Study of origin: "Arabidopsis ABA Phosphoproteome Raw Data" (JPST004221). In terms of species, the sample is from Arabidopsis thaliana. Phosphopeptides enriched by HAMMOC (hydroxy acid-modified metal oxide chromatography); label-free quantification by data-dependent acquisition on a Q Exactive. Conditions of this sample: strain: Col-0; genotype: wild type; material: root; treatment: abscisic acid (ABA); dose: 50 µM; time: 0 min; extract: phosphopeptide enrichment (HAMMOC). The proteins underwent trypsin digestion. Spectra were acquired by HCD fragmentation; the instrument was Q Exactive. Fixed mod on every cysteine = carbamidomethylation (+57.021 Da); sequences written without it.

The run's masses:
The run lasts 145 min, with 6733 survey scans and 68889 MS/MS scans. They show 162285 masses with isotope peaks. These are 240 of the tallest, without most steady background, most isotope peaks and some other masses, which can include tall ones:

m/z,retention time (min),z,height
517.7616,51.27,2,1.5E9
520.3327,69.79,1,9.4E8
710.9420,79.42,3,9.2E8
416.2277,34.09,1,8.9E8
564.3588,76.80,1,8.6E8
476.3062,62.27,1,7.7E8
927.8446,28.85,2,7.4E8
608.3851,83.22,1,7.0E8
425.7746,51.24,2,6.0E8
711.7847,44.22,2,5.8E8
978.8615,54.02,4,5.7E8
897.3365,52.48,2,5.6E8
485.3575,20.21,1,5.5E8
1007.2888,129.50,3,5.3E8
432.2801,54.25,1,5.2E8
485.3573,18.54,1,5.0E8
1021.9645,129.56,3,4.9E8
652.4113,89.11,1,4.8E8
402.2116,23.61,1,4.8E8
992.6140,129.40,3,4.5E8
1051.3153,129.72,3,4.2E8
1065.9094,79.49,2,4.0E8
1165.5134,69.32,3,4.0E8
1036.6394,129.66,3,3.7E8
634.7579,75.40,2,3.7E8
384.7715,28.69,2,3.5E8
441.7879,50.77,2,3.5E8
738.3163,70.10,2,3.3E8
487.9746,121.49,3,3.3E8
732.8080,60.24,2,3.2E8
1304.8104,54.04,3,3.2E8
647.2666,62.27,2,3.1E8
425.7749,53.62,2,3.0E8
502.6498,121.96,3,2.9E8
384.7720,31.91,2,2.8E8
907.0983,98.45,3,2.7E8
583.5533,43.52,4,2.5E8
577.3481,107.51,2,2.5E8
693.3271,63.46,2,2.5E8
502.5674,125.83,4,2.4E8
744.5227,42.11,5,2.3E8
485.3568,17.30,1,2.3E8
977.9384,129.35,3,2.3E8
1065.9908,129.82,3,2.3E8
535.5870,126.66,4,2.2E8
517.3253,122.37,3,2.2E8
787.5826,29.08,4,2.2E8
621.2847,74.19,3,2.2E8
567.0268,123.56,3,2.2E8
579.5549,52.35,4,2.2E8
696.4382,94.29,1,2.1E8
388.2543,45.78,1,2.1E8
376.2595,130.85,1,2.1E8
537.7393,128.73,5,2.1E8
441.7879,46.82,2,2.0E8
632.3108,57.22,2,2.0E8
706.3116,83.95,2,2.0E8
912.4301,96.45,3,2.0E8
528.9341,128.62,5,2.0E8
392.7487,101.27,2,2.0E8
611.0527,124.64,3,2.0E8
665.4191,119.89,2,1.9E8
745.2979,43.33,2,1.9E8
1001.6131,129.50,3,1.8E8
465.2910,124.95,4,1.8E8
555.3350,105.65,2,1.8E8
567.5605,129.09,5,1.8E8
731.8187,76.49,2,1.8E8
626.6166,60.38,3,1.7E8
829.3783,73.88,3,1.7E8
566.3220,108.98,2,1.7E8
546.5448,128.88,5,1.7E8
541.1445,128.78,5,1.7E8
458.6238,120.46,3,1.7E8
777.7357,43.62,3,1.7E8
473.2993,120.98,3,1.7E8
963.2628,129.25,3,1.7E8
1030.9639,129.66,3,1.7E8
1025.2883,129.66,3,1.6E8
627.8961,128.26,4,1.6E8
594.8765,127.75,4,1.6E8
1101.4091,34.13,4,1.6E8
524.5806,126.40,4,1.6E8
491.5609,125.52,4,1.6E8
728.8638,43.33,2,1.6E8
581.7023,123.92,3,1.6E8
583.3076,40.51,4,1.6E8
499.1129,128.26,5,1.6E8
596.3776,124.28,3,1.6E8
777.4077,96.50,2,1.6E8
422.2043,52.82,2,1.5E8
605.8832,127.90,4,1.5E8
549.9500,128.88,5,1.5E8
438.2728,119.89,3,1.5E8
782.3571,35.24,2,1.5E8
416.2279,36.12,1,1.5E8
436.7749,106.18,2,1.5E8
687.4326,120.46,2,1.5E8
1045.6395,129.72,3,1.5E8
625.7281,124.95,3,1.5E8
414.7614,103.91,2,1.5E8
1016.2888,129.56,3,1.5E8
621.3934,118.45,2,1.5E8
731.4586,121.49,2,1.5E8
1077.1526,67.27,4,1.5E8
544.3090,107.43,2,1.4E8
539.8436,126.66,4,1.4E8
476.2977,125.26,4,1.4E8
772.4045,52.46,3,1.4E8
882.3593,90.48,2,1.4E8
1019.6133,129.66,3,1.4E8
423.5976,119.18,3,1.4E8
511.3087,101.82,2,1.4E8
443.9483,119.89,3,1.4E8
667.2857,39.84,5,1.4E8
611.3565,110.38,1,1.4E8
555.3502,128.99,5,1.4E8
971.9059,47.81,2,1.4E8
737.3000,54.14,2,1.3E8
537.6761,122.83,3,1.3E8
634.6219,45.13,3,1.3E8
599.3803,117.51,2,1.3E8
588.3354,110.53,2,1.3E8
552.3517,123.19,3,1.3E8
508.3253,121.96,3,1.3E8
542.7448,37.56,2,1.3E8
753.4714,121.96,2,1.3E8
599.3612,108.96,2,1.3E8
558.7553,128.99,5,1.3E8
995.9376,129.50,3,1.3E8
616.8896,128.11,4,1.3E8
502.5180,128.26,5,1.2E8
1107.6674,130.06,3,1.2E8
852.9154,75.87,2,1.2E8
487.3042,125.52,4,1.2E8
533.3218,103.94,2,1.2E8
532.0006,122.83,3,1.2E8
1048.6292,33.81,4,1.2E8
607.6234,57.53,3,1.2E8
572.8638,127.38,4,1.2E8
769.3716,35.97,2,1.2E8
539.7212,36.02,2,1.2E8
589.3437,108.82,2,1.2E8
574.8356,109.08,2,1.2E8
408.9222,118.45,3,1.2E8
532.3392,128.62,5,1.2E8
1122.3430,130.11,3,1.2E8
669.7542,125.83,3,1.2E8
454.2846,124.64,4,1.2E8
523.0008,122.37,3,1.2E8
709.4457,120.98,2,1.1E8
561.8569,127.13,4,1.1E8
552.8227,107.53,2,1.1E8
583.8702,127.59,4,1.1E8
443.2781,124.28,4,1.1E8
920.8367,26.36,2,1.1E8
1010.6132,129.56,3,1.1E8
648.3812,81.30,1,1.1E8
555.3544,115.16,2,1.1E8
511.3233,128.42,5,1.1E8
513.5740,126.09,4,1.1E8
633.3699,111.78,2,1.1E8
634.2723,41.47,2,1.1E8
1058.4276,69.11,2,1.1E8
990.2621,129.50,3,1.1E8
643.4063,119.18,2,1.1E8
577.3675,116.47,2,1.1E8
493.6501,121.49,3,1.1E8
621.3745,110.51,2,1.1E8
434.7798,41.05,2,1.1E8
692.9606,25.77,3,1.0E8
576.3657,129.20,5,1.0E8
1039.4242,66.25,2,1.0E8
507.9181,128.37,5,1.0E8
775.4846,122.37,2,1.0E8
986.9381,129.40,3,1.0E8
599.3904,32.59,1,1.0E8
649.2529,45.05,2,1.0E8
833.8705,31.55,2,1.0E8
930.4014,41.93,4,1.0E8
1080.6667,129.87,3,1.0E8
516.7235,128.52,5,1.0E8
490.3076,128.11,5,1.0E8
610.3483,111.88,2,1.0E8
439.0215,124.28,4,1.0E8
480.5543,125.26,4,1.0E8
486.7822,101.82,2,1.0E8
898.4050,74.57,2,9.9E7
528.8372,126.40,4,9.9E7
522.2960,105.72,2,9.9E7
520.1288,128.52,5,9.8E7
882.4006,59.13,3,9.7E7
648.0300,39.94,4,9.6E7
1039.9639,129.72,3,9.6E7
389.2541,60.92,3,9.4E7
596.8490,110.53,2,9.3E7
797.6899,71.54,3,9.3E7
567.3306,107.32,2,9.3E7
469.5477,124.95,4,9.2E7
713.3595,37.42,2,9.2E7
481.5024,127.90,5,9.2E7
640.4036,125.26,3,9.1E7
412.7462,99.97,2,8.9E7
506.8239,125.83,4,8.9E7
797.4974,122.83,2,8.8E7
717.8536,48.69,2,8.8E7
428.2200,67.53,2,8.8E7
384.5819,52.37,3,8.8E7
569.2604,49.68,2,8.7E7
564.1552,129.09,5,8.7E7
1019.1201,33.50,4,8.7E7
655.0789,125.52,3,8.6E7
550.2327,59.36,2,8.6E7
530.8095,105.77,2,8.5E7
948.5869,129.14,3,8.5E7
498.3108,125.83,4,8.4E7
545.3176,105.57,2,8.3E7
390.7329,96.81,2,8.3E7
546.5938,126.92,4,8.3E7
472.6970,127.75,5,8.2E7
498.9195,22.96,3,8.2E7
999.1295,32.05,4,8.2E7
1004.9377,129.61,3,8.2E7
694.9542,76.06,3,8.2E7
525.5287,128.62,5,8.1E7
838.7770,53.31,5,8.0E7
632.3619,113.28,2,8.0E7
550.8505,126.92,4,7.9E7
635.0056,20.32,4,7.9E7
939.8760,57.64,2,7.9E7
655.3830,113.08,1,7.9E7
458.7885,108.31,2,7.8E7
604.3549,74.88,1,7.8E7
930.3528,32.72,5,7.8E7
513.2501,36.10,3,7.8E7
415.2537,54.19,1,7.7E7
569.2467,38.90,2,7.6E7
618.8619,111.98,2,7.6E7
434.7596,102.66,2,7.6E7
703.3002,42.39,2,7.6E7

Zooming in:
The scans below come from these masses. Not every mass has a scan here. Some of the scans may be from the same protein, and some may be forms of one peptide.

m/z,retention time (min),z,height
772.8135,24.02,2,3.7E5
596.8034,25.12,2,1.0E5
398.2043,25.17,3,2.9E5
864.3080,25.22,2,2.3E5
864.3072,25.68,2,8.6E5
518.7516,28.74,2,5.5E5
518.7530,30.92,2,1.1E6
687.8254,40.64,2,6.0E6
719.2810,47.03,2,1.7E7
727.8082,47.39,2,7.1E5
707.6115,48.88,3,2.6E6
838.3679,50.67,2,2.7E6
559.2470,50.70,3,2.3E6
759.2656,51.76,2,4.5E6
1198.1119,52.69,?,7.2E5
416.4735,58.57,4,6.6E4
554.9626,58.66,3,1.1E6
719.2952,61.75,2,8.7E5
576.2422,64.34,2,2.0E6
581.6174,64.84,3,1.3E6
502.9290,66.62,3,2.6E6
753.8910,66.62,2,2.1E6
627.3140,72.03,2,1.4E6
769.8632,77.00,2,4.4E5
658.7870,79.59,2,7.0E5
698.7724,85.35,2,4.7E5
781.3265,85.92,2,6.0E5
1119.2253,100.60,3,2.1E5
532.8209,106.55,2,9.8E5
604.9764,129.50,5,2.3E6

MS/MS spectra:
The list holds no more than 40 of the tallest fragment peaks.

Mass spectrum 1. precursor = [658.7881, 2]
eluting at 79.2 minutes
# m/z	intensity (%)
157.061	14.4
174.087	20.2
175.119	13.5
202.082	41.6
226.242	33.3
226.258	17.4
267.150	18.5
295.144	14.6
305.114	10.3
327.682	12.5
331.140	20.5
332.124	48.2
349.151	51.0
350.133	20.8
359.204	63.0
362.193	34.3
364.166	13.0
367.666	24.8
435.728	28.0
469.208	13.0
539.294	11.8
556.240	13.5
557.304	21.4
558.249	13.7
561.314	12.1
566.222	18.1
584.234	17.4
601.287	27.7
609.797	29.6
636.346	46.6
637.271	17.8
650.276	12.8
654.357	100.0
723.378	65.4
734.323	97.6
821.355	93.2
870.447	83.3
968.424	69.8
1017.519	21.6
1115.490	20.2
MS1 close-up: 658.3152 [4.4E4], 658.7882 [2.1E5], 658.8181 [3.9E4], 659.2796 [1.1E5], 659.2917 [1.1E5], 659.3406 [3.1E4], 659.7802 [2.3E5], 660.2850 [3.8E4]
Annotation: 734.32 y6; 821.36 y7; 870.45 y8-H3PO4; 968.42 y8; 723.38 y7-H3PO4; 359.20 y3; 349.15 b3; 332.12 b3-NH3; 636.35 y6-H3PO4; 202.08 b2; 362.19 y7-H3PO4^2; 609.80 precursor-H3PO4^2; 435.73 y8-H3PO4^2; 367.67 y6^2; 1017.52 y9-H3PO4; 331.14 b3-H2O; 1115.49 y9; 174.09 a2; 267.15 internal-FF-CO; 566.22 b5-NH3; 637.27 y5; 295.14 internal-FF; 558.25 y9^2; 175.12 y1; 469.21 internal-SFFS; 650.28 precursor-NH3^2; 539.29 y5-H3PO4
Shortlist:
#1 NSFFSPPT[Phospho]PSR (highly likely)

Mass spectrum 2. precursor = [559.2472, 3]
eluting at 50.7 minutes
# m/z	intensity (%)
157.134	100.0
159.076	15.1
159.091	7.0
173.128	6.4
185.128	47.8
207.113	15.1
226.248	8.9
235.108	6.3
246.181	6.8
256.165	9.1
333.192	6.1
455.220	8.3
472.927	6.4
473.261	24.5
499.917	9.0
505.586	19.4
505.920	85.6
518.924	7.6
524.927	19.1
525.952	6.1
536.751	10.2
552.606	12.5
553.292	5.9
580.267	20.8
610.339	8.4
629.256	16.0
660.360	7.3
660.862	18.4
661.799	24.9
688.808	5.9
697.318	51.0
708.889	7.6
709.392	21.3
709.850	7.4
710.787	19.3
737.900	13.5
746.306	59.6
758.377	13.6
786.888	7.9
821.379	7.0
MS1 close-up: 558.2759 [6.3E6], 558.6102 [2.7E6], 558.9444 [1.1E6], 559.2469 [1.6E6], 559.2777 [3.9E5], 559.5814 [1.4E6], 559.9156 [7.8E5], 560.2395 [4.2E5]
Annotation: 157.13 a2; 746.31 y11^2; 697.32 y11-H3PO4^2; 185.13 b2; 661.80 y10-H3PO4^2; 580.27 y9-H3PO4^2; 710.79 y10^2; 629.26 y9^2; 207.11 internal-AY-CO; 536.75 y8-H3PO4^2; 256.17 b3; 455.22 y7-H3PO4^2; 159.09 immonium W; 235.11 internal-AY; 333.19 y2
Shortlist:
#1 ALAYSYS[Phospho]HQQNWK (almost certain)

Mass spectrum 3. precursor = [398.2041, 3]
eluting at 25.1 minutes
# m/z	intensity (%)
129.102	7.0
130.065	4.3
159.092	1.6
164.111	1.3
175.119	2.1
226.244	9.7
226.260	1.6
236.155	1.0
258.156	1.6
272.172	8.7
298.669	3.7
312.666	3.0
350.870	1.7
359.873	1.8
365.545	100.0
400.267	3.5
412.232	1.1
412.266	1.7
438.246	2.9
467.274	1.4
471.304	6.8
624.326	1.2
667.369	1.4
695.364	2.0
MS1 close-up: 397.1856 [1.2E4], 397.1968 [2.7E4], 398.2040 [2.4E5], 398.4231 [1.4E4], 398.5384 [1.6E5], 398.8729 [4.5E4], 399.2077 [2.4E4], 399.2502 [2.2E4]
Annotation: 365.55 precursor-H3PO4^3; 272.17 y2; 471.30 y4; 400.27 y3; 312.67 b5-H3PO4^2; 438.25 b4-H3PO4; 175.12 y1; 695.36 b6-H3PO4; 258.16 b2; 159.09 immonium W; 624.33 b5-H3PO4; 412.23 b7-H3PO4^2; 236.16 y4^2
Shortlist:
#1 RTPT[Phospho]WAKPR (highly likely)
#2 RT[Phospho]PTWAKPR (less likely)
The fragments leave the site open.

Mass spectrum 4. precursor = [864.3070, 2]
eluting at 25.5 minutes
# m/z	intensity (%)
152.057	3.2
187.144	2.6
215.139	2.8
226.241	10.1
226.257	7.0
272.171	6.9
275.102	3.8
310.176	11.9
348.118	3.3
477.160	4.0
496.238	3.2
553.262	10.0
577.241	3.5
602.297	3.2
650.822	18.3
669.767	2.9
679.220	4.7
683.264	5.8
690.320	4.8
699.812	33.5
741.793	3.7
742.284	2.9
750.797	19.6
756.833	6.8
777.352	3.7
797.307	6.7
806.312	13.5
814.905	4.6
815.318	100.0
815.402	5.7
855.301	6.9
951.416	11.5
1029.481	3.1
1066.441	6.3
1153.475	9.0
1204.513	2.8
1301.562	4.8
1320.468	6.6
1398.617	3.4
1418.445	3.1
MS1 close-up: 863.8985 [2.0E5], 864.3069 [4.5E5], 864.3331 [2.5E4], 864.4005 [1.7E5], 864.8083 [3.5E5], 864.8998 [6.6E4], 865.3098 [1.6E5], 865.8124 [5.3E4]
Annotation: 815.32 precursor-H3PO4^2; 750.80 y14-H3PO4^2; 310.18 y2; 951.42 y9; 553.26 y5; 1153.48 y11; 855.30 precursor-H2O^2; 1320.47 b13-H3PO4; 1066.44 y10; 690.32 y6; 679.22 b6-H3PO4; 477.16 b4-H3PO4; 275.10 b2-H2O; 777.35 y7; 577.24 y11^2; 496.24 y4; 1418.45 b13
Shortlist:
#1 [Acetyl]-SYS[Phospho]DSDSSSHGGEYK (about even)
#2 [Acetyl]-S[Phospho]YSDSDSSSHGGEYK (about even)
The fragments leave the site open.

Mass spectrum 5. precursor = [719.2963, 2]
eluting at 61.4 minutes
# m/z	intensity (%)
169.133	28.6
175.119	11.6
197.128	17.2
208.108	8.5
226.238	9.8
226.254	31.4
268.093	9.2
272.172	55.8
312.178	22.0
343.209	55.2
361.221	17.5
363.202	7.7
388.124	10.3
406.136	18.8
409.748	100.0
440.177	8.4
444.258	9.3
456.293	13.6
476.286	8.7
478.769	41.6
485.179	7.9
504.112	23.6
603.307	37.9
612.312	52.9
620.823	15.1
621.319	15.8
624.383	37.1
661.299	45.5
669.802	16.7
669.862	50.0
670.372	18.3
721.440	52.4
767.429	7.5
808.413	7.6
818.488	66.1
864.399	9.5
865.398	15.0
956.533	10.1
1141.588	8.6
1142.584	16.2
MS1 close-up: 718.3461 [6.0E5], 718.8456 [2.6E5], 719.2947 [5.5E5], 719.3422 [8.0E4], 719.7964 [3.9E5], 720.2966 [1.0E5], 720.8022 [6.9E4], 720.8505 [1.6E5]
Annotation: 409.75 y8^2; 818.49 y8; 272.17 y2; 343.21 y3; 721.44 y7; 624.38 y6; 361.22 y7^2; 456.29 y4; 175.12 y1; 444.26 y9-H3PO4^2; 268.09 b3-H3PO4; 476.29 internal-PPPAL; 363.20 internal-PPPA
Shortlist:
#1 [Gln->pyro-Glu]-QS[Phospho]SSS[Phospho]PPPALAPR (about even)
#2 [Gln->pyro-Glu]-QSS[Phospho]SS[Phospho]PPPALAPR (less likely)
#3 [Gln->pyro-Glu]-QSSS[Phospho]S[Phospho]PPPALAPR (less likely)
The fragments leave the site open.

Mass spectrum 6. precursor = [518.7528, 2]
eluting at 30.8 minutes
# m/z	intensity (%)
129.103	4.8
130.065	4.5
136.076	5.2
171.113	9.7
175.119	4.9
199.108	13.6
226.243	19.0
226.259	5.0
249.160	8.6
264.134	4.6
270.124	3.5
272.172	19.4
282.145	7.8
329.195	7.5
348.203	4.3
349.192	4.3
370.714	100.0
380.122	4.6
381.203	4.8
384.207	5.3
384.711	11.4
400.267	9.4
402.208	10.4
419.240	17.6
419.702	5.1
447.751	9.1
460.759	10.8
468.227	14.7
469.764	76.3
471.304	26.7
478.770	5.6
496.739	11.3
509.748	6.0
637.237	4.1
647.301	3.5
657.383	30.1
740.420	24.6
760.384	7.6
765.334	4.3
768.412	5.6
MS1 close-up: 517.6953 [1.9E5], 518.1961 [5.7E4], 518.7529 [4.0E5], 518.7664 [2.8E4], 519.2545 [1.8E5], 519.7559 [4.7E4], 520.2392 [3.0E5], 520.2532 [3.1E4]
Compared with scan 3, the neutral mass is about 156.10 Da lighter. Shared peaks include that scan's y1, y2, y3 and y4.
Annotation: 370.71 y6-H3PO4^2; 469.76 precursor-H3PO4^2; 657.38 y5; 471.30 y4; 740.42 y6-H3PO4; 272.17 y2; 419.24 y7-H3PO4^2; 468.23 y7^2; 199.11 b2; 171.11 a2; 400.27 y3; 282.15 b3-H3PO4; 329.20 y5^2; 509.75 precursor-H2O^2; 419.70 y6^2; 175.12 y1; 380.12 b3; 765.33 b6; 637.24 b5
Shortlist:
#1 TPT[Phospho]WAKPR (almost certain)

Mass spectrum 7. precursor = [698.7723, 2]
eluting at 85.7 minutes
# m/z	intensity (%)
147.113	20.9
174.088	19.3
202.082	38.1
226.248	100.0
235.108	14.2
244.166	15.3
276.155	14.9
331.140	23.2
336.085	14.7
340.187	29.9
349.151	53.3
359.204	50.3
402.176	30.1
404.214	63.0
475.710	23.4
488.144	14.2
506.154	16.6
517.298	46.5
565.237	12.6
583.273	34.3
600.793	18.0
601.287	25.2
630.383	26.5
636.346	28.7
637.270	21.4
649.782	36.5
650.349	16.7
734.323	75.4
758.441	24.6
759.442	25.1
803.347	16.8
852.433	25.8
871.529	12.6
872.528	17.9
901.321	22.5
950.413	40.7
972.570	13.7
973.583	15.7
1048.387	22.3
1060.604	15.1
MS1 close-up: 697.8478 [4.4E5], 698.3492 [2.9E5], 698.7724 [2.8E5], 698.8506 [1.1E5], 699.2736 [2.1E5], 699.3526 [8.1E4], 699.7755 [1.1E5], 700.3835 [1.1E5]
Relative to scan 1, the neutral mass is about 79.97 Da heavier. Recurring here: that scan's b2, b3, y3, y5 and y6. Moved by the same mass: scan 1's y7 to 901.32, y8 to 1048.39.
Annotation: 734.32 y6; 349.15 b3; 359.20 y3; 950.41 y8-H3PO4; 202.08 b2; 649.78 precursor-H3PO4^2; 402.18 y7-H3PO4^2; 636.35 y6-H3PO4; 475.71 y8-H3PO4^2; 331.14 b3-H2O; 901.32 y7; 1048.39 y8; 637.27 y5; 174.09 a2; 803.35 y7-H3PO4; 235.11 internal-SF; 565.24 b5-H3PO4
Shortlist:
#1 NSFFS[Phospho]PPT[Phospho]PSR (highly likely)

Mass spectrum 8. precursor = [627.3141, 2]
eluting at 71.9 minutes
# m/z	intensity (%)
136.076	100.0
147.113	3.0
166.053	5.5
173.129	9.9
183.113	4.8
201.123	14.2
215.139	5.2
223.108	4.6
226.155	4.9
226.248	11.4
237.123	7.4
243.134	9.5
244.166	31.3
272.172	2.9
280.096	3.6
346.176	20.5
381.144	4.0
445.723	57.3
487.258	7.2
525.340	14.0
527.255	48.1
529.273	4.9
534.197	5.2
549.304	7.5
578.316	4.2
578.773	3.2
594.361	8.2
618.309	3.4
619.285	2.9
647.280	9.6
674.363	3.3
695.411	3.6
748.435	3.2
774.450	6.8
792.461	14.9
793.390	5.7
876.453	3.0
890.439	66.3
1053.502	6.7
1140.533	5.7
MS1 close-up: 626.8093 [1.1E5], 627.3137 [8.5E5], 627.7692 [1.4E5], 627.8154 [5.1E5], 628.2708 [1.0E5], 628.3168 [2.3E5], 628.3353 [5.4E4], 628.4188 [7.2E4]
Annotation: 136.08 immonium Y; 890.44 y8; 445.72 y8^2; 527.26 y9^2; 244.17 y2; 346.18 b3-H2O; 792.46 y8-H3PO4; 201.12 b2; 525.34 y5; 173.13 a2; 647.28 internal-PTS[Phospho]PAL; 594.36 y6-H3PO4; 1053.50 y9; 793.39 y7; 1140.53 y10; 534.20 internal-PTS[Phospho]PA; 226.16 y2-H2O; 183.11 b2-H2O; 695.41 y7-H3PO4; 618.31 precursor-H2O^2; 147.11 y1
Shortlist:
#1 LSYPTS[Phospho]PALPK (highly likely)

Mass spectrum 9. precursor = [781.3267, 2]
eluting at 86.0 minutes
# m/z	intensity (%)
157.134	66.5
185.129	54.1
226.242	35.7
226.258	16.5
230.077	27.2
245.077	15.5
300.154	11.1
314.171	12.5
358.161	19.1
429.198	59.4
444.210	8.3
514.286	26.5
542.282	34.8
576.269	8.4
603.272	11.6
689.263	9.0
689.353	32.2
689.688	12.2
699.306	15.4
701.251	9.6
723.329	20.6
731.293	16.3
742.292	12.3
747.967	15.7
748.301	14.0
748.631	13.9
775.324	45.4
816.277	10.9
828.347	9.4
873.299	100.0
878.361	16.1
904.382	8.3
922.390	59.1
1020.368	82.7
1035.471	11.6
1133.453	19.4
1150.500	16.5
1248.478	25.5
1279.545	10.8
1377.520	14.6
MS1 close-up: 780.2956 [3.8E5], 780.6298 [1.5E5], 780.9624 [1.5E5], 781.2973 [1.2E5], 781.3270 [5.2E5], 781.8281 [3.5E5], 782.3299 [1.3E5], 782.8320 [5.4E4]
Annotation: 873.30 y7; 1020.37 y8; 157.13 a2; 429.20 b4; 922.39 y8-H3PO4; 185.13 b2; 775.32 y7-H3PO4; 542.28 b5; 689.35 b6; 514.29 a5; 1248.48 y10; 1133.45 y9; 358.16 internal-LED; 1150.50 y10-H3PO4; 245.08 internal-ED; 1377.52 y11; 314.17 b3; 603.27 y5-H3PO4; 1035.47 y9-H3PO4; 816.28 y6; 1279.55 y11-H3PO4; 701.25 y5; 689.26 y11^2
Shortlist:
#1 ALEDLFGDEETS[Phospho]R (more likely than not)
#2 ALEDLFGDEET[Phospho]SR (less likely)
The fragments leave the site open.

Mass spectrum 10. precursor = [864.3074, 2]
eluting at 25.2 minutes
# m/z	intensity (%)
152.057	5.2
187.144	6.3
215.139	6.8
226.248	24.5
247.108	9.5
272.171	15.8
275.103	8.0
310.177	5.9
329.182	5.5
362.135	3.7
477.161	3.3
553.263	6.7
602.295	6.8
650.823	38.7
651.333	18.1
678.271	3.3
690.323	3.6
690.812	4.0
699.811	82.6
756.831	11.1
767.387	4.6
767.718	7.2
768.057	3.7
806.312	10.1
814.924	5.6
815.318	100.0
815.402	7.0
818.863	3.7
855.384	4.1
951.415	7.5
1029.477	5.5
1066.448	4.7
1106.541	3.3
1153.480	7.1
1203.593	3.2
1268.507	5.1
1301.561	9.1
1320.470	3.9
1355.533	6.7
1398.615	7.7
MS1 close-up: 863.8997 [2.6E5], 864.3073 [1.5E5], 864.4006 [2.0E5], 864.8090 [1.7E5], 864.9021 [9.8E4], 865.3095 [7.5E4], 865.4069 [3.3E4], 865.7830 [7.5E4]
Annotation: 815.32 precursor-H3PO4^2; 275.10 b2-H3PO4; 951.42 y9; 1153.48 y11; 1355.53 y13; 553.26 y5; 310.18 y2; 1268.51 y12; 1066.45 y10; 1320.47 b13-H3PO4; 362.14 b3-H3PO4; 690.32 y6; 477.16 b4-H3PO4; 678.27 y13^2
Shortlist:
#1 [Acetyl]-S[Phospho]YSDSDSSSHGGEYK (almost certain)

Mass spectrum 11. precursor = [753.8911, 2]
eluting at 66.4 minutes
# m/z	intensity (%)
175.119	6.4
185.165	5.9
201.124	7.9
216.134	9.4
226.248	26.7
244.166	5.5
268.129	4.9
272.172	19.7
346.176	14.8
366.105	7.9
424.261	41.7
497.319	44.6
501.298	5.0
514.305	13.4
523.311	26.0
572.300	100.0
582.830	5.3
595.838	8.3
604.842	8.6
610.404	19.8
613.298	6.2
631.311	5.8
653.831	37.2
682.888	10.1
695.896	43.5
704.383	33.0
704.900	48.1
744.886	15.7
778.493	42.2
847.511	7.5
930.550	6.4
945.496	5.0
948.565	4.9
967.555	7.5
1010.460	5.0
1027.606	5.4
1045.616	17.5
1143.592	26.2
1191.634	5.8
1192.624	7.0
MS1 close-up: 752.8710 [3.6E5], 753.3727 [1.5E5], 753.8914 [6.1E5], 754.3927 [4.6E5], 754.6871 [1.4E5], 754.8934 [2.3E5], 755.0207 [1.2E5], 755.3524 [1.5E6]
Against scan 8, this peptide measures about 253.15 Da heavier. Recurring here: that scan's b2. Shifted by that mass, divided by the ion's charge: scan 8's y2 to 497.32 (y4 here), y5 to 778.49 (y7 here), y8 to 1143.59 (y10 here), y8^2 to 572.30 (y10^2 here), y9^2 to 653.83 (y11^2 here).
Annotation: 572.30 y10^2; 704.90 precursor-H3PO4^2; 497.32 y4; 778.49 y7; 424.26 y8-H3PO4^2; 653.83 y11^2; 1143.59 y10; 523.31 y10-H3PO4^2; 610.40 y5; 272.17 y2; 1045.62 y10-H3PO4; 744.89 precursor-H2O^2; 346.18 b3-H2O; 604.84 y11-H3PO4^2; 366.11 internal-PTS[Phospho]; 201.12 b2; 847.51 y8-H3PO4; 175.12 y1; 631.31 b6-H3PO4; 945.50 y8; 1010.46 b9; 948.57 y9-H3PO4
Shortlist:
#1 LSYPTS[Phospho]PALPKPR (almost certain)

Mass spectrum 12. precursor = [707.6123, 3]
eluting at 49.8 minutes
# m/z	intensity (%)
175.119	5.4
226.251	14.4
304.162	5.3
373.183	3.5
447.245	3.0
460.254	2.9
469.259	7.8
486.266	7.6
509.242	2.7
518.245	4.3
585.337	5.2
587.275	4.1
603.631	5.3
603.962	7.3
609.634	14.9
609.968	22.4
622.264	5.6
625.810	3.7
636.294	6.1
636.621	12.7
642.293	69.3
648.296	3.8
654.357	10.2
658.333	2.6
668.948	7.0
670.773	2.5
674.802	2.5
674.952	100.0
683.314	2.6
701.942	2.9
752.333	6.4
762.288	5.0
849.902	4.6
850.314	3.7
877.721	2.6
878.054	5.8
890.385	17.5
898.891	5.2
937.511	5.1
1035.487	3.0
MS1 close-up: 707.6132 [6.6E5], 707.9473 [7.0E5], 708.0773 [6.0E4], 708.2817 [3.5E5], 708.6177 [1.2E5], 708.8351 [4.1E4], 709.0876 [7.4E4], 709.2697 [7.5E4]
Annotation: 674.95 precursor-H3PO4^3; 890.39 b8; 486.27 y4-H3PO4; 752.33 y6-H3PO4; 175.12 y1; 304.16 y2; 585.34 y5-H3PO4; 762.29 b7; 587.28 b11-H3PO4^2; 850.31 y6; 373.18 y3-H3PO4; 701.94 precursor-NH3^3; 683.31 y5; 670.77 b12-H3PO4^2; 674.80 y11-H3PO4^2
Shortlist:
#1 KSNDDDSKS[Phospho]TIS[Phospho]VLS[Phospho]ER (more likely than not)
#2 KSNDDDSKST[Phospho]IS[Phospho]VLS[Phospho]ER (less likely)
The fragments leave the site open.

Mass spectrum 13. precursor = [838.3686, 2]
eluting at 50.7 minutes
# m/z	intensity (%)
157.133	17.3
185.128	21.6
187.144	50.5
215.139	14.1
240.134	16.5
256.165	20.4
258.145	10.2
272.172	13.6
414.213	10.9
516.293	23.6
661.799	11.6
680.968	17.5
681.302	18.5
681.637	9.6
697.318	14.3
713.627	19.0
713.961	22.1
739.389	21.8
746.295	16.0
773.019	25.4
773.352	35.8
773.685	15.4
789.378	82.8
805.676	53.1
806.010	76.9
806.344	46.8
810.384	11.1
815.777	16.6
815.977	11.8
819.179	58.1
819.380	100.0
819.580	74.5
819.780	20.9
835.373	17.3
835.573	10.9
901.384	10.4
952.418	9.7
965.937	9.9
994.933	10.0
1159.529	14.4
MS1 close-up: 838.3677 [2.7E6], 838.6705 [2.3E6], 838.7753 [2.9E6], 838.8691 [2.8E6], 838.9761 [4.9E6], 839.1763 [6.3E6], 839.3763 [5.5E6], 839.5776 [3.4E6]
The same neutral mass as scan 2, in a different charge state and at about the same time. The peaks in common include scan 2's b2, b3 and y11^2.
Annotation: 789.38 precursor-H3PO4^2; 185.13 b2; 256.17 b3; 157.13 a2; 746.30 y11^2; 1159.53 y9-H3PO4; 697.32 y11-H3PO4^2; 661.80 y10-H3PO4^2
Shortlist:
#1 ALAYSYS[Phospho]HQQNWK (more likely than not)
#2 ALAYS[Phospho]YSHQQNWK (less likely)
The fragments leave the site open.

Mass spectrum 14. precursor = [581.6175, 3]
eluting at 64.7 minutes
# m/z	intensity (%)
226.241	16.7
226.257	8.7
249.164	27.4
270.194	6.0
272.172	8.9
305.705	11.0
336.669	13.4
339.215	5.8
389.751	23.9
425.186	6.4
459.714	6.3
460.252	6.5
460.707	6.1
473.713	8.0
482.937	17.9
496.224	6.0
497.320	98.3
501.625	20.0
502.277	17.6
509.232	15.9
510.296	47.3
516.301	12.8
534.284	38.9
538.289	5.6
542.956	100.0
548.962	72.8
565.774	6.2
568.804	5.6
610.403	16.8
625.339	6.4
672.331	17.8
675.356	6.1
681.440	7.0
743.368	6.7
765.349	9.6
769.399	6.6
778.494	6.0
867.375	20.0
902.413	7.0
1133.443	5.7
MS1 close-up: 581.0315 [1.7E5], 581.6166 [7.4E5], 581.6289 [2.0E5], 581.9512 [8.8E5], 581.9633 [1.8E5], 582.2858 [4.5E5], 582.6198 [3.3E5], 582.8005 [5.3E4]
Against scan 11, the neutral mass is about 236.06 Da heavier. The peaks in common include that scan's y2, y4, y5 and y7.
Annotation: 497.32 y4; 548.96 precursor-H3PO4^3; 249.16 y4^2; 389.75 y7^2; 867.38 b7-H3PO4; 502.28 b4-H3PO4; 610.40 y5; 305.71 y5^2; 272.17 y2; 681.44 y6; 270.19 b2; 778.49 y7; 339.22 b3-H3PO4; 1133.44 b9
Shortlist:
#1 RLS[Phospho]YPTS[Phospho]PALPKPR (more likely than not)
#2 RLS[Phospho]YPT[Phospho]SPALPKPR (less likely)
The fragments leave the site open.

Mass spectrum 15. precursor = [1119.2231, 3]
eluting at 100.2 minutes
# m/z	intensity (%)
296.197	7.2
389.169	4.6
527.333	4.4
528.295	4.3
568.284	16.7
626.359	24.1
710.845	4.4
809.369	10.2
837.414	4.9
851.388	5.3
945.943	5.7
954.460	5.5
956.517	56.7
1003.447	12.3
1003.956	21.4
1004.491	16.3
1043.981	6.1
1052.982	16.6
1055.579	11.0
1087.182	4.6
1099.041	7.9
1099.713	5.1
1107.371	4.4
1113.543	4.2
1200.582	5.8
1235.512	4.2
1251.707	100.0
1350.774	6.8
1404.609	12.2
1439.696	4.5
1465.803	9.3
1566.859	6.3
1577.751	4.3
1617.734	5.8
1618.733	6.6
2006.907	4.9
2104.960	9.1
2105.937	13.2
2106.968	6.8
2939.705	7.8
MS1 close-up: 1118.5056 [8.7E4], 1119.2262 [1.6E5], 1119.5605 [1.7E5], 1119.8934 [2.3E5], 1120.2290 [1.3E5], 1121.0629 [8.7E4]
Annotation: 1251.71 y13; 956.52 y10; 626.36 y13^2; 1003.96 b19^2+i; 568.28 b5-H3PO4; 1052.98 b20^2; 1003.45 b19^2; 1404.61 b13; 1055.58 y11; 809.37 b15^2; 1465.80 y15; 2104.96 b20; 296.20 internal-VPV; 1350.77 y14; 1618.73 b15+i; 1566.86 y16; 1043.98 b20-H2O^2; 1200.58 b23^2; 1617.73 b15; 945.94 b18^2; 954.46 b19-H3PO4^2; 851.39 b16-NH3^2; 389.17 internal-TATD; 710.85 b14-H3PO4^2; 527.33 y5; 528.30 y11^2; 1113.54 precursor-NH3^3
Shortlist:
#1 NRDLS[Phospho]PPSTADAVNVTATDVPVVPSSSAPGVVR (highly likely)

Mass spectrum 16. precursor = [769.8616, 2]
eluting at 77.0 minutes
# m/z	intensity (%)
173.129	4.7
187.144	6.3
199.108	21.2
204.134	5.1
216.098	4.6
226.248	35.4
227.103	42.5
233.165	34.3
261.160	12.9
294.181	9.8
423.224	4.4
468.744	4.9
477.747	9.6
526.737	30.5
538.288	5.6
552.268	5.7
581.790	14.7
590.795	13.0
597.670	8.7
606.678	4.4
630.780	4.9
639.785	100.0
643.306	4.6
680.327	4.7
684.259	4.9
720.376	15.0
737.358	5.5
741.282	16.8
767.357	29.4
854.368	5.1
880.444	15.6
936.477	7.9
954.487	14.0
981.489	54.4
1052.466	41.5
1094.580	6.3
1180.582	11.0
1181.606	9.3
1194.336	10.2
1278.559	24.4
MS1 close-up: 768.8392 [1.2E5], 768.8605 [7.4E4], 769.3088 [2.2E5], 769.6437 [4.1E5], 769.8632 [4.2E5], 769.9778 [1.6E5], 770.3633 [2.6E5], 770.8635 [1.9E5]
Annotation: 639.79 y12^2; 227.10 internal-PE; 1052.47 y10; 233.17 a2; 526.74 y10^2; 1278.56 y12; 199.11 internal-PT; 741.28 y7; 954.49 y10-H3PO4; 590.80 y12-H3PO4^2; 261.16 b2; 1180.58 y12-H3PO4; 477.75 y10-H3PO4^2; 538.29 internal-PEPTL; 204.13 y2; 854.37 y8; 630.78 y12-H2O^2; 684.26 y6; 643.31 y7-H3PO4
Shortlist:
#1 FIPEPTLGPS[Phospho]TDGK (about even)
#2 FIPEPTLGPST[Phospho]DGK (less likely)
The fragments leave the site open.

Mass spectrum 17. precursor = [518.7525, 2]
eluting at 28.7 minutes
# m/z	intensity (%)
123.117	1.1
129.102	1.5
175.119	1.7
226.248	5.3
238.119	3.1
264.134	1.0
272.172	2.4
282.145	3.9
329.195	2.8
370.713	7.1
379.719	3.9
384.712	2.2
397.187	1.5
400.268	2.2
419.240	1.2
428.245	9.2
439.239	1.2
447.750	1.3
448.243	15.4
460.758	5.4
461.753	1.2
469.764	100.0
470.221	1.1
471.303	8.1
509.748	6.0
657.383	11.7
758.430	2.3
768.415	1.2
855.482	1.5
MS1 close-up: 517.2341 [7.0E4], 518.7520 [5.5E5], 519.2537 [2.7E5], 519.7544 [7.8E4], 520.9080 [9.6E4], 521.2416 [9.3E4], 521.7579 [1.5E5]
The same precursor as scan 6, but 2 min earlier. A modification may sit on another residue here, which would move the fragments between the two sites. The peaks in common include scan 6's y1, y2, y3, y4, y5 and y5^2.
Annotation: 469.76 precursor-H3PO4^2; 657.38 y5; 428.25 y7^2; 471.30 y4; 370.71 y6-H2O^2; 509.75 precursor-H2O^2; 282.15 b3-H3PO4; 379.72 y6^2; 329.20 y5^2; 272.17 y2; 758.43 y6; 400.27 y3; 175.12 y1; 855.48 y7; 419.24 y7-H2O^2
Shortlist:
#1 T[Phospho]PTWAKPR (almost certain)

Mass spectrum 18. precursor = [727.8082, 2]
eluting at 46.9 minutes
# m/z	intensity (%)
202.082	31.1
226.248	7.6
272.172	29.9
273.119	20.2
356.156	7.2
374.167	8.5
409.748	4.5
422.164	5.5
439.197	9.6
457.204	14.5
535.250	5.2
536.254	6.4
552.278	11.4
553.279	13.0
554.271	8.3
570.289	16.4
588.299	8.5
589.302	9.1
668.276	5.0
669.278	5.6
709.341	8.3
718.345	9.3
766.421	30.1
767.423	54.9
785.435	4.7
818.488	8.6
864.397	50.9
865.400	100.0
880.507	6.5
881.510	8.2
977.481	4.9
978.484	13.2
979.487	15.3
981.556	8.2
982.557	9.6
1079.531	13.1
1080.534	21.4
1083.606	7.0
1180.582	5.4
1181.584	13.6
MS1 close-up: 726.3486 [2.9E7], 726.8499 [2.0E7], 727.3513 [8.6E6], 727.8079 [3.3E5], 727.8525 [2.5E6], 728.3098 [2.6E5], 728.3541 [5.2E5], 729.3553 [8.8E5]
Annotation: 272.17 y2; 818.49 y8; 409.75 y8^2
Shortlist:
#1 QSSS[Phospho]S[Phospho]PPPALAPR (less likely)
#2 QS[Phospho]SSS[Phospho]PPPALAPR (less likely)
#3 QSS[Phospho]SS[Phospho]PPPALAPR (less likely)
The fragments leave the site open.

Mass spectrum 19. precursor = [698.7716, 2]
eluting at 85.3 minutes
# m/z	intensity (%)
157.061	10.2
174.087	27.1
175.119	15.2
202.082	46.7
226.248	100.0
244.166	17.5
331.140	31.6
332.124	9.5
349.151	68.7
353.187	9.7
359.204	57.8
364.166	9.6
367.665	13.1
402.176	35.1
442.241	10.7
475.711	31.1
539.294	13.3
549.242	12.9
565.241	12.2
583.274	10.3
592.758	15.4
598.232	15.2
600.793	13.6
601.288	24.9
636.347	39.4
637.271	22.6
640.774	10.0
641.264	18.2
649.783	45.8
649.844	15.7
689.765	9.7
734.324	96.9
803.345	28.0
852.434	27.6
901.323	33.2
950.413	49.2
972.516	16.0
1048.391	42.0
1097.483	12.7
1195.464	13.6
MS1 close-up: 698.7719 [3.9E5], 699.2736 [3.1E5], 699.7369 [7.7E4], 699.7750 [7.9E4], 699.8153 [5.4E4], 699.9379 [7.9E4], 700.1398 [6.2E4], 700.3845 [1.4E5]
The same precursor as scan 7 and at about the same time. Shared peaks include scan 7's b2, b3, y3, y5, y6, y7 and y8.
Annotation: 734.32 y6; 349.15 b3; 359.20 y3; 950.41 y8-H3PO4; 202.08 b2; 649.78 precursor-H3PO4^2; 1048.39 y8; 636.35 y6-H3PO4; 402.18 y7-H3PO4^2; 901.32 y7; 331.14 b3-H2O; 475.71 y8-H3PO4^2; 803.35 y7-H3PO4; 174.09 a2; 637.27 y5; 592.76 y10-H3PO4^2; 175.12 y1; 598.23 y9^2; 1195.46 y9; 539.29 y5-H3PO4; 367.67 y6^2; 549.24 y9-H3PO4^2; 1097.48 y9-H3PO4; 565.24 b5-H3PO4; 442.24 y4-H3PO4; 689.77 precursor-H2O^2; 332.12 b3-NH3
Shortlist:
#1 NSFFS[Phospho]PPT[Phospho]PSR (highly likely)

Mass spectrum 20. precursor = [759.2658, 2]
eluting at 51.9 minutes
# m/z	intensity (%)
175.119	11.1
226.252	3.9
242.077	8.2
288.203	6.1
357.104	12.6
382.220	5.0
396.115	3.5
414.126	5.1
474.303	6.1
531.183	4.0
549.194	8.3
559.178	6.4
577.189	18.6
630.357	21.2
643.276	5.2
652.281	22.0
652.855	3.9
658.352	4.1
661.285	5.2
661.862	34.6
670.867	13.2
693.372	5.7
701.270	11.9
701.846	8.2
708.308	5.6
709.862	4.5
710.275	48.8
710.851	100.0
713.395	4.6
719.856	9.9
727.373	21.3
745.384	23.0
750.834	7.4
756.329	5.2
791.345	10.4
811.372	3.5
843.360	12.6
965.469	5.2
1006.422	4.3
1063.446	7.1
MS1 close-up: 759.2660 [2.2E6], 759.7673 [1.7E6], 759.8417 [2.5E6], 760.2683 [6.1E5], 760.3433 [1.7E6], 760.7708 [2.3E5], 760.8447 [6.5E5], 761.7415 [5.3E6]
Annotation: 710.28 precursor-H3PO4^2; 745.38 y7-H3PO4; 577.19 b6-H3PO4; 357.10 b4-H3PO4; 843.36 y7; 175.12 y1; 242.08 b3-H3PO4; 1063.45 y9; 474.30 y4; 288.20 y2; 756.33 y6; 965.47 y9-H3PO4; 414.13 b5-H3PO4; 1006.42 y8; 658.35 y6-H3PO4
Shortlist:
#1 GS[Phospho]DDGYSS[Phospho]DSVLR (highly likely)

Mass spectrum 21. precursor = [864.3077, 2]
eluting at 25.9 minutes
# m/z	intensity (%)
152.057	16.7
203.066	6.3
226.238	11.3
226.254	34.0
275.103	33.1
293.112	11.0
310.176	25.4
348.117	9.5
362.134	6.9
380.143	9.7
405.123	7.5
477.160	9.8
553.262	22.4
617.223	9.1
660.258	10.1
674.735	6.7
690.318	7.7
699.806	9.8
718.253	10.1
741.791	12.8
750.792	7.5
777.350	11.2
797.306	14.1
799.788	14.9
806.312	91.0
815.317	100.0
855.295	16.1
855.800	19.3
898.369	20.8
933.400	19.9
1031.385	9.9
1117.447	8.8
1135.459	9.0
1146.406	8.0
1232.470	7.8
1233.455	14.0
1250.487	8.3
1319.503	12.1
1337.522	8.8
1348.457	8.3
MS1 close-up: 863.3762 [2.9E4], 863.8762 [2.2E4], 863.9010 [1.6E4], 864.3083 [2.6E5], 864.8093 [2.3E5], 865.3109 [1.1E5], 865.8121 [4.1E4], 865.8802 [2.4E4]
Same precursor as scan 10. A modification may sit on another residue here, which would move the fragments between the two sites. The peaks in common include that scan's y2, y5 and y6.
Annotation: 815.32 precursor-H3PO4^2; 275.10 b2-H2O; 310.18 y2; 553.26 y5; 933.40 y9-H3PO4; 855.80 precursor-NH3^2; 855.30 precursor-H2O^2; 799.79 y14^2; 1233.46 y11; 777.35 y7; 293.11 b2; 718.25 y13^2; 1031.39 y9; 477.16 b4-H2O; 380.14 b3; 617.22 y11^2; 1135.46 y11-H3PO4; 1337.52 y13-H3PO4; 1348.46 y12; 1250.49 y12-H3PO4; 1146.41 y10; 690.32 y6; 750.79 y14-H3PO4^2; 405.12 internal-SDSD; 362.13 b3-H2O; 674.74 y12^2; 203.07 internal-SD
Shortlist:
#1 [Acetyl]-SYSDSDSS[Phospho]SHGGEYK (about even)
#2 [Acetyl]-SYSDSDS[Phospho]SSHGGEYK (about even)
The fragments leave the site open.

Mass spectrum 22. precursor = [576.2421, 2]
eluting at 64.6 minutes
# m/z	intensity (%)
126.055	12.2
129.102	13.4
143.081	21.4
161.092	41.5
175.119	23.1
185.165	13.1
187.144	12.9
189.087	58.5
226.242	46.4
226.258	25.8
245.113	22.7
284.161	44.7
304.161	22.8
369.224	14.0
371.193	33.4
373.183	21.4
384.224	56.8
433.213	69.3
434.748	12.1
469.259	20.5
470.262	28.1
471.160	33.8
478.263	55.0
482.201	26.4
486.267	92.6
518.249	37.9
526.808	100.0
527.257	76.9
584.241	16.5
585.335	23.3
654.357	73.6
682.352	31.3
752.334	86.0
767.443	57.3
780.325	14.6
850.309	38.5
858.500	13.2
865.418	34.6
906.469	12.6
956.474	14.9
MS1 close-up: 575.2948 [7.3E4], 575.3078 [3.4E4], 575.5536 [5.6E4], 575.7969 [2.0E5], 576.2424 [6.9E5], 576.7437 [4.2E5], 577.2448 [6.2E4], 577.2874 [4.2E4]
Annotation: 486.27 y4-H3PO4; 752.33 y6-H3PO4; 527.26 precursor-H3PO4^2; 433.21 y7-H3PO4^2; 189.09 b2; 284.16 b3-H2O; 161.09 a2; 850.31 y6; 865.42 y7-H3PO4; 471.16 y3; 371.19 b4-H3PO4; 470.26 b5-H3PO4; 482.20 y7^2; 585.34 y5-H3PO4; 175.12 y1; 304.16 y2; 373.18 y3-H3PO4; 584.24 y4
Shortlist:
#1 STIS[Phospho]VLS[Phospho]ER (almost certain)

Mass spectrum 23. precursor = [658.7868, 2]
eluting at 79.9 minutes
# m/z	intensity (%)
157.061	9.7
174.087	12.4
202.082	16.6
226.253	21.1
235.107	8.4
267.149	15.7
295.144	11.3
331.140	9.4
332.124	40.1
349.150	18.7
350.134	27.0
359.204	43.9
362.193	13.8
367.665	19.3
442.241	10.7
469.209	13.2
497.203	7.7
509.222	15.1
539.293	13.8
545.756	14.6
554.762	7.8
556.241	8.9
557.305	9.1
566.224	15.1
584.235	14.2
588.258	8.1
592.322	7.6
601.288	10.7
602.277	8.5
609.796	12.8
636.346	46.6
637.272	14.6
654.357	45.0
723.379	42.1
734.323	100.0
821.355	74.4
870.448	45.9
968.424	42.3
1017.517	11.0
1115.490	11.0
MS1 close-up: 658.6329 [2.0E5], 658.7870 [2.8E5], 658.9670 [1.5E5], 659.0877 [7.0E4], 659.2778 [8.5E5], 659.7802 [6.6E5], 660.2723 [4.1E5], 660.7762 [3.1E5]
The same precursor as scan 1. Shared peaks include that scan's b3, y3, y5, y6, y6^2, y7, y8 and y9.
Annotation: 734.32 y6; 821.36 y7; 636.35 y6-H3PO4; 870.45 y8-H3PO4; 359.20 y3; 968.42 y8; 723.38 y7-H3PO4; 332.12 b3-NH3; 367.67 y6^2; 349.15 b3; 202.08 b2; 267.15 internal-FF-CO; 566.22 b5-NH3; 637.27 y5; 362.19 y7-H3PO4^2; 539.29 y5-H3PO4; 469.21 internal-SFFS; 609.80 precursor-H3PO4^2; 174.09 a2; 295.14 internal-FF; 1017.52 y9-H3PO4; 1115.49 y9; 442.24 y4-H3PO4; 331.14 b3-H2O; 235.11 internal-SF
Shortlist:
#1 NSFFSPPT[Phospho]PSR (highly likely)

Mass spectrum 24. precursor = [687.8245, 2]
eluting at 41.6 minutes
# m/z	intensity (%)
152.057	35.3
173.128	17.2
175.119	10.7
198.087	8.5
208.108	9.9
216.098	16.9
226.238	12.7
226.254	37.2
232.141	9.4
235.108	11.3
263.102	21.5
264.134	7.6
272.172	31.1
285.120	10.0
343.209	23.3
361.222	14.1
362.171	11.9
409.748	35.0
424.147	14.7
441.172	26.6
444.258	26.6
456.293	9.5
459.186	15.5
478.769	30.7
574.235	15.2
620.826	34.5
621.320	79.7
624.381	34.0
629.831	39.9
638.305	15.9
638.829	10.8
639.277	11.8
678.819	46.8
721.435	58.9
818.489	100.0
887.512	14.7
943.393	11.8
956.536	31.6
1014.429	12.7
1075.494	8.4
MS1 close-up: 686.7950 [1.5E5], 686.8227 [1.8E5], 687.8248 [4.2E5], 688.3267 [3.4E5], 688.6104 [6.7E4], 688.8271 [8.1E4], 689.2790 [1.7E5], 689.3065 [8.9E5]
Annotation: 818.49 y8; 721.44 y7; 678.82 precursor-H2O^2; 409.75 y8^2; 624.38 y6; 272.17 y2; 444.26 y9-H3PO4^2; 343.21 y3; 216.10 b2; 459.19 b5-H3PO4; 887.51 y9-H3PO4; 361.22 y7^2; 1014.43 b10-H2O; 175.12 y1; 285.12 b3-H2O; 456.29 y4; 198.09 b2-H2O
Shortlist:
#1 QSSSS[Phospho]PPPALAPR (almost certain)

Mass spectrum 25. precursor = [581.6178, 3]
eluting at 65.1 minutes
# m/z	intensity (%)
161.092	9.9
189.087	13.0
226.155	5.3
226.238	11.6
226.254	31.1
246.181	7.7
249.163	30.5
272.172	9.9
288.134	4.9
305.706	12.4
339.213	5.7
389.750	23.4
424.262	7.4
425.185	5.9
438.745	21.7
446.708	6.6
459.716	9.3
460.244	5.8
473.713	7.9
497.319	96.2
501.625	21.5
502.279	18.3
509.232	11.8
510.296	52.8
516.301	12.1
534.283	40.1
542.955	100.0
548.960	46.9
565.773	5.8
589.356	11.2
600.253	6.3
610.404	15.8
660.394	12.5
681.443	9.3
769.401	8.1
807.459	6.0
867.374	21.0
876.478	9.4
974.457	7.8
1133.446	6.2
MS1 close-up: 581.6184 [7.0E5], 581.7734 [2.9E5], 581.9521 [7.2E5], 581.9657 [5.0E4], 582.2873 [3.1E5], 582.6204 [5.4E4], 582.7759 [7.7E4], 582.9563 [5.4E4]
Relative to scan 11, the neutral mass is about 236.06 Da heavier. Recurring here: scan 11's y2, y4 and y5.
Annotation: 497.32 y4; 548.96 precursor-H3PO4^3; 249.16 y4^2; 389.75 y7^2; 867.37 b7-H3PO4; 502.28 b4-H3PO4; 610.40 y5; 305.71 y5^2; 272.17 y2; 681.44 y6; 424.26 y8-H3PO4^2; 600.25 b4; 1133.45 b9; 339.21 b3-H3PO4; 226.16 internal-PK
Shortlist:
#1 RLS[Phospho]YPTS[Phospho]PALPKPR (highly likely)

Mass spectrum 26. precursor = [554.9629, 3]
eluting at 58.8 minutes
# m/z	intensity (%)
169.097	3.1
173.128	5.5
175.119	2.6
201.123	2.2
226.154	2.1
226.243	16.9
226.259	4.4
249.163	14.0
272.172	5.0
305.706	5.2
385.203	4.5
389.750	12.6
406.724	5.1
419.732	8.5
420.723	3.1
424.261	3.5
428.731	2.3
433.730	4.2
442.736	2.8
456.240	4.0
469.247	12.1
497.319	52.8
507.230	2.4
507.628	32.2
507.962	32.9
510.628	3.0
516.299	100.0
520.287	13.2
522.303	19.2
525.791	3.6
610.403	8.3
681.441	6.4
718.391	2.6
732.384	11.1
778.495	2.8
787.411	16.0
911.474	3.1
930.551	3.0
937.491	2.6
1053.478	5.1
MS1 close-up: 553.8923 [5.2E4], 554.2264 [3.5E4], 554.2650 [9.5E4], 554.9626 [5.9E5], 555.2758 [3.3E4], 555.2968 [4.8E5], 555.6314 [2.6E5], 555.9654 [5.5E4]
Compared with scan 25, this peptide measures about 79.96 Da lighter. Recurring here: that scan's y2, y4, y4^2, y5, y5^2, y6 and y7^2. Shifted by that mass: that scan's b4 to 520.29, b9 to 1053.48.
Annotation: 497.32 y4; 522.30 precursor-H3PO4^3; 787.41 b7-H3PO4; 249.16 y4^2; 520.29 b4; 389.75 y7^2; 610.40 y5; 681.44 y6; 305.71 y5^2; 1053.48 b9; 272.17 y2; 424.26 y8-H3PO4^2; 778.50 y7; 442.74 b8-H3PO4^2; 718.39 b6; 175.12 y1
Shortlist:
#1 RLSYPTS[Phospho]PALPKPR (almost certain)

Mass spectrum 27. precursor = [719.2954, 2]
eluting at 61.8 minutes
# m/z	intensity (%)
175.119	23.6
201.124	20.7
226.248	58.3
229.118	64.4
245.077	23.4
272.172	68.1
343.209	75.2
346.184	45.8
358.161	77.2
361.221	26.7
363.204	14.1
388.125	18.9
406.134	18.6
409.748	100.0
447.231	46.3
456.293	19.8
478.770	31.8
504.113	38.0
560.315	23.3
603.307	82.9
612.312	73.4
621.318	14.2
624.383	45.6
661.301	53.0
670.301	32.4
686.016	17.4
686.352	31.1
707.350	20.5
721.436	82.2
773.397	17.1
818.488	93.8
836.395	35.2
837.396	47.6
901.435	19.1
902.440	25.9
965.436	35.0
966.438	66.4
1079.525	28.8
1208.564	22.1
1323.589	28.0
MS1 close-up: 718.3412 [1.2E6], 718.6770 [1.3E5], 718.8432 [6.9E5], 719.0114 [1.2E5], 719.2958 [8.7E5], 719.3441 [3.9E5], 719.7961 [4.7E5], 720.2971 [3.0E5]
Annotation: 409.75 y8^2; 818.49 y8; 721.44 y7; 343.21 y3; 272.17 y2; 624.38 y6; 670.30 precursor-H3PO4^2; 361.22 y7^2; 175.12 y1; 456.29 y4; 363.20 internal-PPPA
Shortlist:
#1 [Gln->pyro-Glu]-QS[Phospho]SSS[Phospho]PPPALAPR (less likely)
#2 [Gln->pyro-Glu]-QSSS[Phospho]S[Phospho]PPPALAPR (less likely)
#3 [Gln->pyro-Glu]-QSS[Phospho]SS[Phospho]PPPALAPR (less likely)
#4 [Gln->pyro-Glu]-QS[Phospho]S[Phospho]SSPPPALAPR (less likely)
The fragments leave the site open.
Likely also present: IDELEEM[Oxidation]LTGNR (2+), giving 229.12 b2; 346.18 y3; 358.16 b3; 447.23 y4; 560.32 y5; 707.35 y6; 836.40 y7; 965.44 y8

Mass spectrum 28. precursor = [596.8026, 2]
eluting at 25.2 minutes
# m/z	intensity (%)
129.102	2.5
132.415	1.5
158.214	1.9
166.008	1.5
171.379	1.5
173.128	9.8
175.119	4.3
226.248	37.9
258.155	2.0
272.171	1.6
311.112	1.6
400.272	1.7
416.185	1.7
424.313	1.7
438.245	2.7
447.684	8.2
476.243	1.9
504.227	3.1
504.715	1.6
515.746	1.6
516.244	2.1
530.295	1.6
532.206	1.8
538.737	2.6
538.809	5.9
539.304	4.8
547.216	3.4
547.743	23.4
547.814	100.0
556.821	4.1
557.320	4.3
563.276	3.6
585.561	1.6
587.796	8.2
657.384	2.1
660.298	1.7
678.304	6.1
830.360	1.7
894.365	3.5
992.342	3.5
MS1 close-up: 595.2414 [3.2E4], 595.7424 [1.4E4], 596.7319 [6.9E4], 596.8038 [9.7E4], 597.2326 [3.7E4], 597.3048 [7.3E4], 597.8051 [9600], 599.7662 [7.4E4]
The same neutral mass as scan 3, in a different charge state and at about the same time. Recurring here: that scan's b2, y1, y2 and y3.
Annotation: 547.81 precursor-H3PO4^2; 587.80 precursor-H2O^2; 175.12 y1; 438.25 b4-H3PO4; 657.38 y5; 258.16 b2; 400.27 y3; 272.17 y2
Shortlist:
#1 RTPT[Phospho]WAKPR (highly likely)

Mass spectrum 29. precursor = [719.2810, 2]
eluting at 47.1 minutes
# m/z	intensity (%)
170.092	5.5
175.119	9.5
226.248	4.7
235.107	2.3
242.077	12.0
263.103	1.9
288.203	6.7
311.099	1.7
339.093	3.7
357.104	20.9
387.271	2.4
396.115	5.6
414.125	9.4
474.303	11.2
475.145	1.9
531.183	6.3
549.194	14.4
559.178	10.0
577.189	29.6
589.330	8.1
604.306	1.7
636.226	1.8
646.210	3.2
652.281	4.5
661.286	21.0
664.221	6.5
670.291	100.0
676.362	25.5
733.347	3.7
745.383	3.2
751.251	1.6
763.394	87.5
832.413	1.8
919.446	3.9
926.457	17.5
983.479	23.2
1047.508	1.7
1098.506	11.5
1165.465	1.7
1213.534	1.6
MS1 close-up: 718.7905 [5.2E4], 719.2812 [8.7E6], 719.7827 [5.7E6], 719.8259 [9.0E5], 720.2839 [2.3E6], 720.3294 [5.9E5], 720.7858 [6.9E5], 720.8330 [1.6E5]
Against scan 20, the neutral mass is about 79.97 Da lighter. Shared peaks include scan 20's y1, y2 and y4. Moved by the same mass: scan 20's y6 to 676.36, y7 to 763.39, y8 to 926.46, y9 to 983.48.
Annotation: 670.29 precursor-H3PO4^2; 763.39 y7; 577.19 b6-H3PO4; 676.36 y6; 983.48 y9; 357.10 b4-H3PO4; 926.46 y8; 242.08 b3-H3PO4; 1098.51 y10; 474.30 y4; 175.12 y1; 414.13 b5-H3PO4; 589.33 y5; 288.20 y2; 664.22 b7-H3PO4; 745.38 y7-H2O; 387.27 y3; 1165.47 b12-H3PO4; 1213.53 y11; 751.25 b8-H3PO4
Shortlist:
#1 GS[Phospho]DDGYSSDSVLR (almost certain)
Likely also present: DFEQSVEAQETR (2+), giving 263.10 b2; 604.31 y5; 733.35 y6; 832.41 y7; 919.45 y8; 1047.51 y9

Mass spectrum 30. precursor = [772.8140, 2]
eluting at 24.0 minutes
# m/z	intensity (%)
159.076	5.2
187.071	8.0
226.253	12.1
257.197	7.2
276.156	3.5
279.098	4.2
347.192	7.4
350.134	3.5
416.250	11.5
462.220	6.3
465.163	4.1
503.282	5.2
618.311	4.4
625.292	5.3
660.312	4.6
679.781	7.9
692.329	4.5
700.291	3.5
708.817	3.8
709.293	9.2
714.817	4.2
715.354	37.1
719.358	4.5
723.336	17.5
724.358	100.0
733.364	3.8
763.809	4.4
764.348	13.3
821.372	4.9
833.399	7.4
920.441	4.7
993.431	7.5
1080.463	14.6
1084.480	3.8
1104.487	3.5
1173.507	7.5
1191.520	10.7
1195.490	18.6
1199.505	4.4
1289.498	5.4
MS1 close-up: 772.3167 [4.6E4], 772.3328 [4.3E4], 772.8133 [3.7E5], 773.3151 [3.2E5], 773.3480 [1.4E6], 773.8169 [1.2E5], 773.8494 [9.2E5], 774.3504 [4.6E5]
Annotation: 1195.49 y11; 1080.46 y10; 416.25 y4; 187.07 b2; 679.78 y12^2; 993.43 y9; 833.40 y8; 503.28 y5; 159.08 a2; 719.36 y7; 763.81 precursor-H2O^2; 618.31 y6; 465.16 b4; 350.13 b3
Shortlist:
#1 DAYDSCNTDSPTAK (almost certain)

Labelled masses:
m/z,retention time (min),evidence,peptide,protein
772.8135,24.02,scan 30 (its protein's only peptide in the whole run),DAYDSCNTDSPTAK,ENODL9 (rests on one peptide)
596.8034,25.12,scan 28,RTPT[Phospho]WAKPR,KEU
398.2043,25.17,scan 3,RTPT[Phospho]WAKPR (site uncertain),KEU
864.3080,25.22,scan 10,[Acetyl]-S[Phospho]YSDSDSSSHGGEYK,KEU
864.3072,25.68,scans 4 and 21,[Acetyl]-SYSDSDSS[Phospho]SHGGEYK (site uncertain),KEU
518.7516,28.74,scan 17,T[Phospho]PTWAKPR,KEU
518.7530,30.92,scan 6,TPT[Phospho]WAKPR,KEU
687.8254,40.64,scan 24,QSSSS[Phospho]PPPALAPR,IQD2
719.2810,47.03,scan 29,GS[Phospho]DDGYSSDSVLR,KEU
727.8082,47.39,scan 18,QSSS[Phospho]S[Phospho]PPPALAPR (only a guess),"IQD2, if the peptide is right"
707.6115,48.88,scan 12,KSNDDDSKS[Phospho]TIS[Phospho]VLS[Phospho]ER (site uncertain),IQD2
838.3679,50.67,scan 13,ALAYSYS[Phospho]HQQNWK (site uncertain),IQD2
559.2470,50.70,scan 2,ALAYSYS[Phospho]HQQNWK,IQD2
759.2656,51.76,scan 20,GS[Phospho]DDGYSS[Phospho]DSVLR,KEU
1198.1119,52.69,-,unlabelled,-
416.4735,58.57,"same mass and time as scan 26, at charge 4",RLSYPTS[Phospho]PALPKPR,IQD2
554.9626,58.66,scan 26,RLSYPTS[Phospho]PALPKPR,IQD2
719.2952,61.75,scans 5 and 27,[Gln->pyro-Glu]-QS[Phospho]SSS[Phospho]PPPALAPR (site uncertain),IQD2
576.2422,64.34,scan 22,STIS[Phospho]VLS[Phospho]ER,IQD2
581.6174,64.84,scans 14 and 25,RLS[Phospho]YPTS[Phospho]PALPKPR,IQD2
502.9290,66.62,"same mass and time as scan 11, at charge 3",LSYPTS[Phospho]PALPKPR,IQD2
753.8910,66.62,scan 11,LSYPTS[Phospho]PALPKPR,IQD2
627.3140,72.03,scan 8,LSYPTS[Phospho]PALPK,IQD2
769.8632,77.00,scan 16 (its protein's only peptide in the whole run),FIPEPTLGPS[Phospho]TDGK (site uncertain),ZTP29 (rests on one peptide)
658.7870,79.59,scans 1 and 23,NSFFSPPT[Phospho]PSR,IQD2
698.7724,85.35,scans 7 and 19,NSFFS[Phospho]PPT[Phospho]PSR,IQD2
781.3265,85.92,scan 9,ALEDLFGDEETS[Phospho]R (site uncertain),KEU
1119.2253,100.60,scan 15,NRDLS[Phospho]PPSTADAVNVTATDVPVVPSSSAPGVVR,IQD2
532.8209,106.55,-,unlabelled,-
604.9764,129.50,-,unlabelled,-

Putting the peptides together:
- Scans 1, 2, 5, 7, 8, 11, 12, 13, 14, 15, 19, 22, 23, 24, 25, 26 and 27: 9 peptides of Protein IQ-DOMAIN 2 (IQD2, Q93ZH7). These scans cover residues 45-57, 69-101, 235-247, 332-342, 349-365 and 427-440 of its 461 residues. Scan 18 may belong here too.
- Scans 3, 4, 6, 9, 10, 17, 20, 21, 28 and 29: 5 peptides of SNARE-interacting protein KEULE (KEU, Q9C5X3). These scans cover residues 2-16, 167-179 and 572-593 of its 666 residues.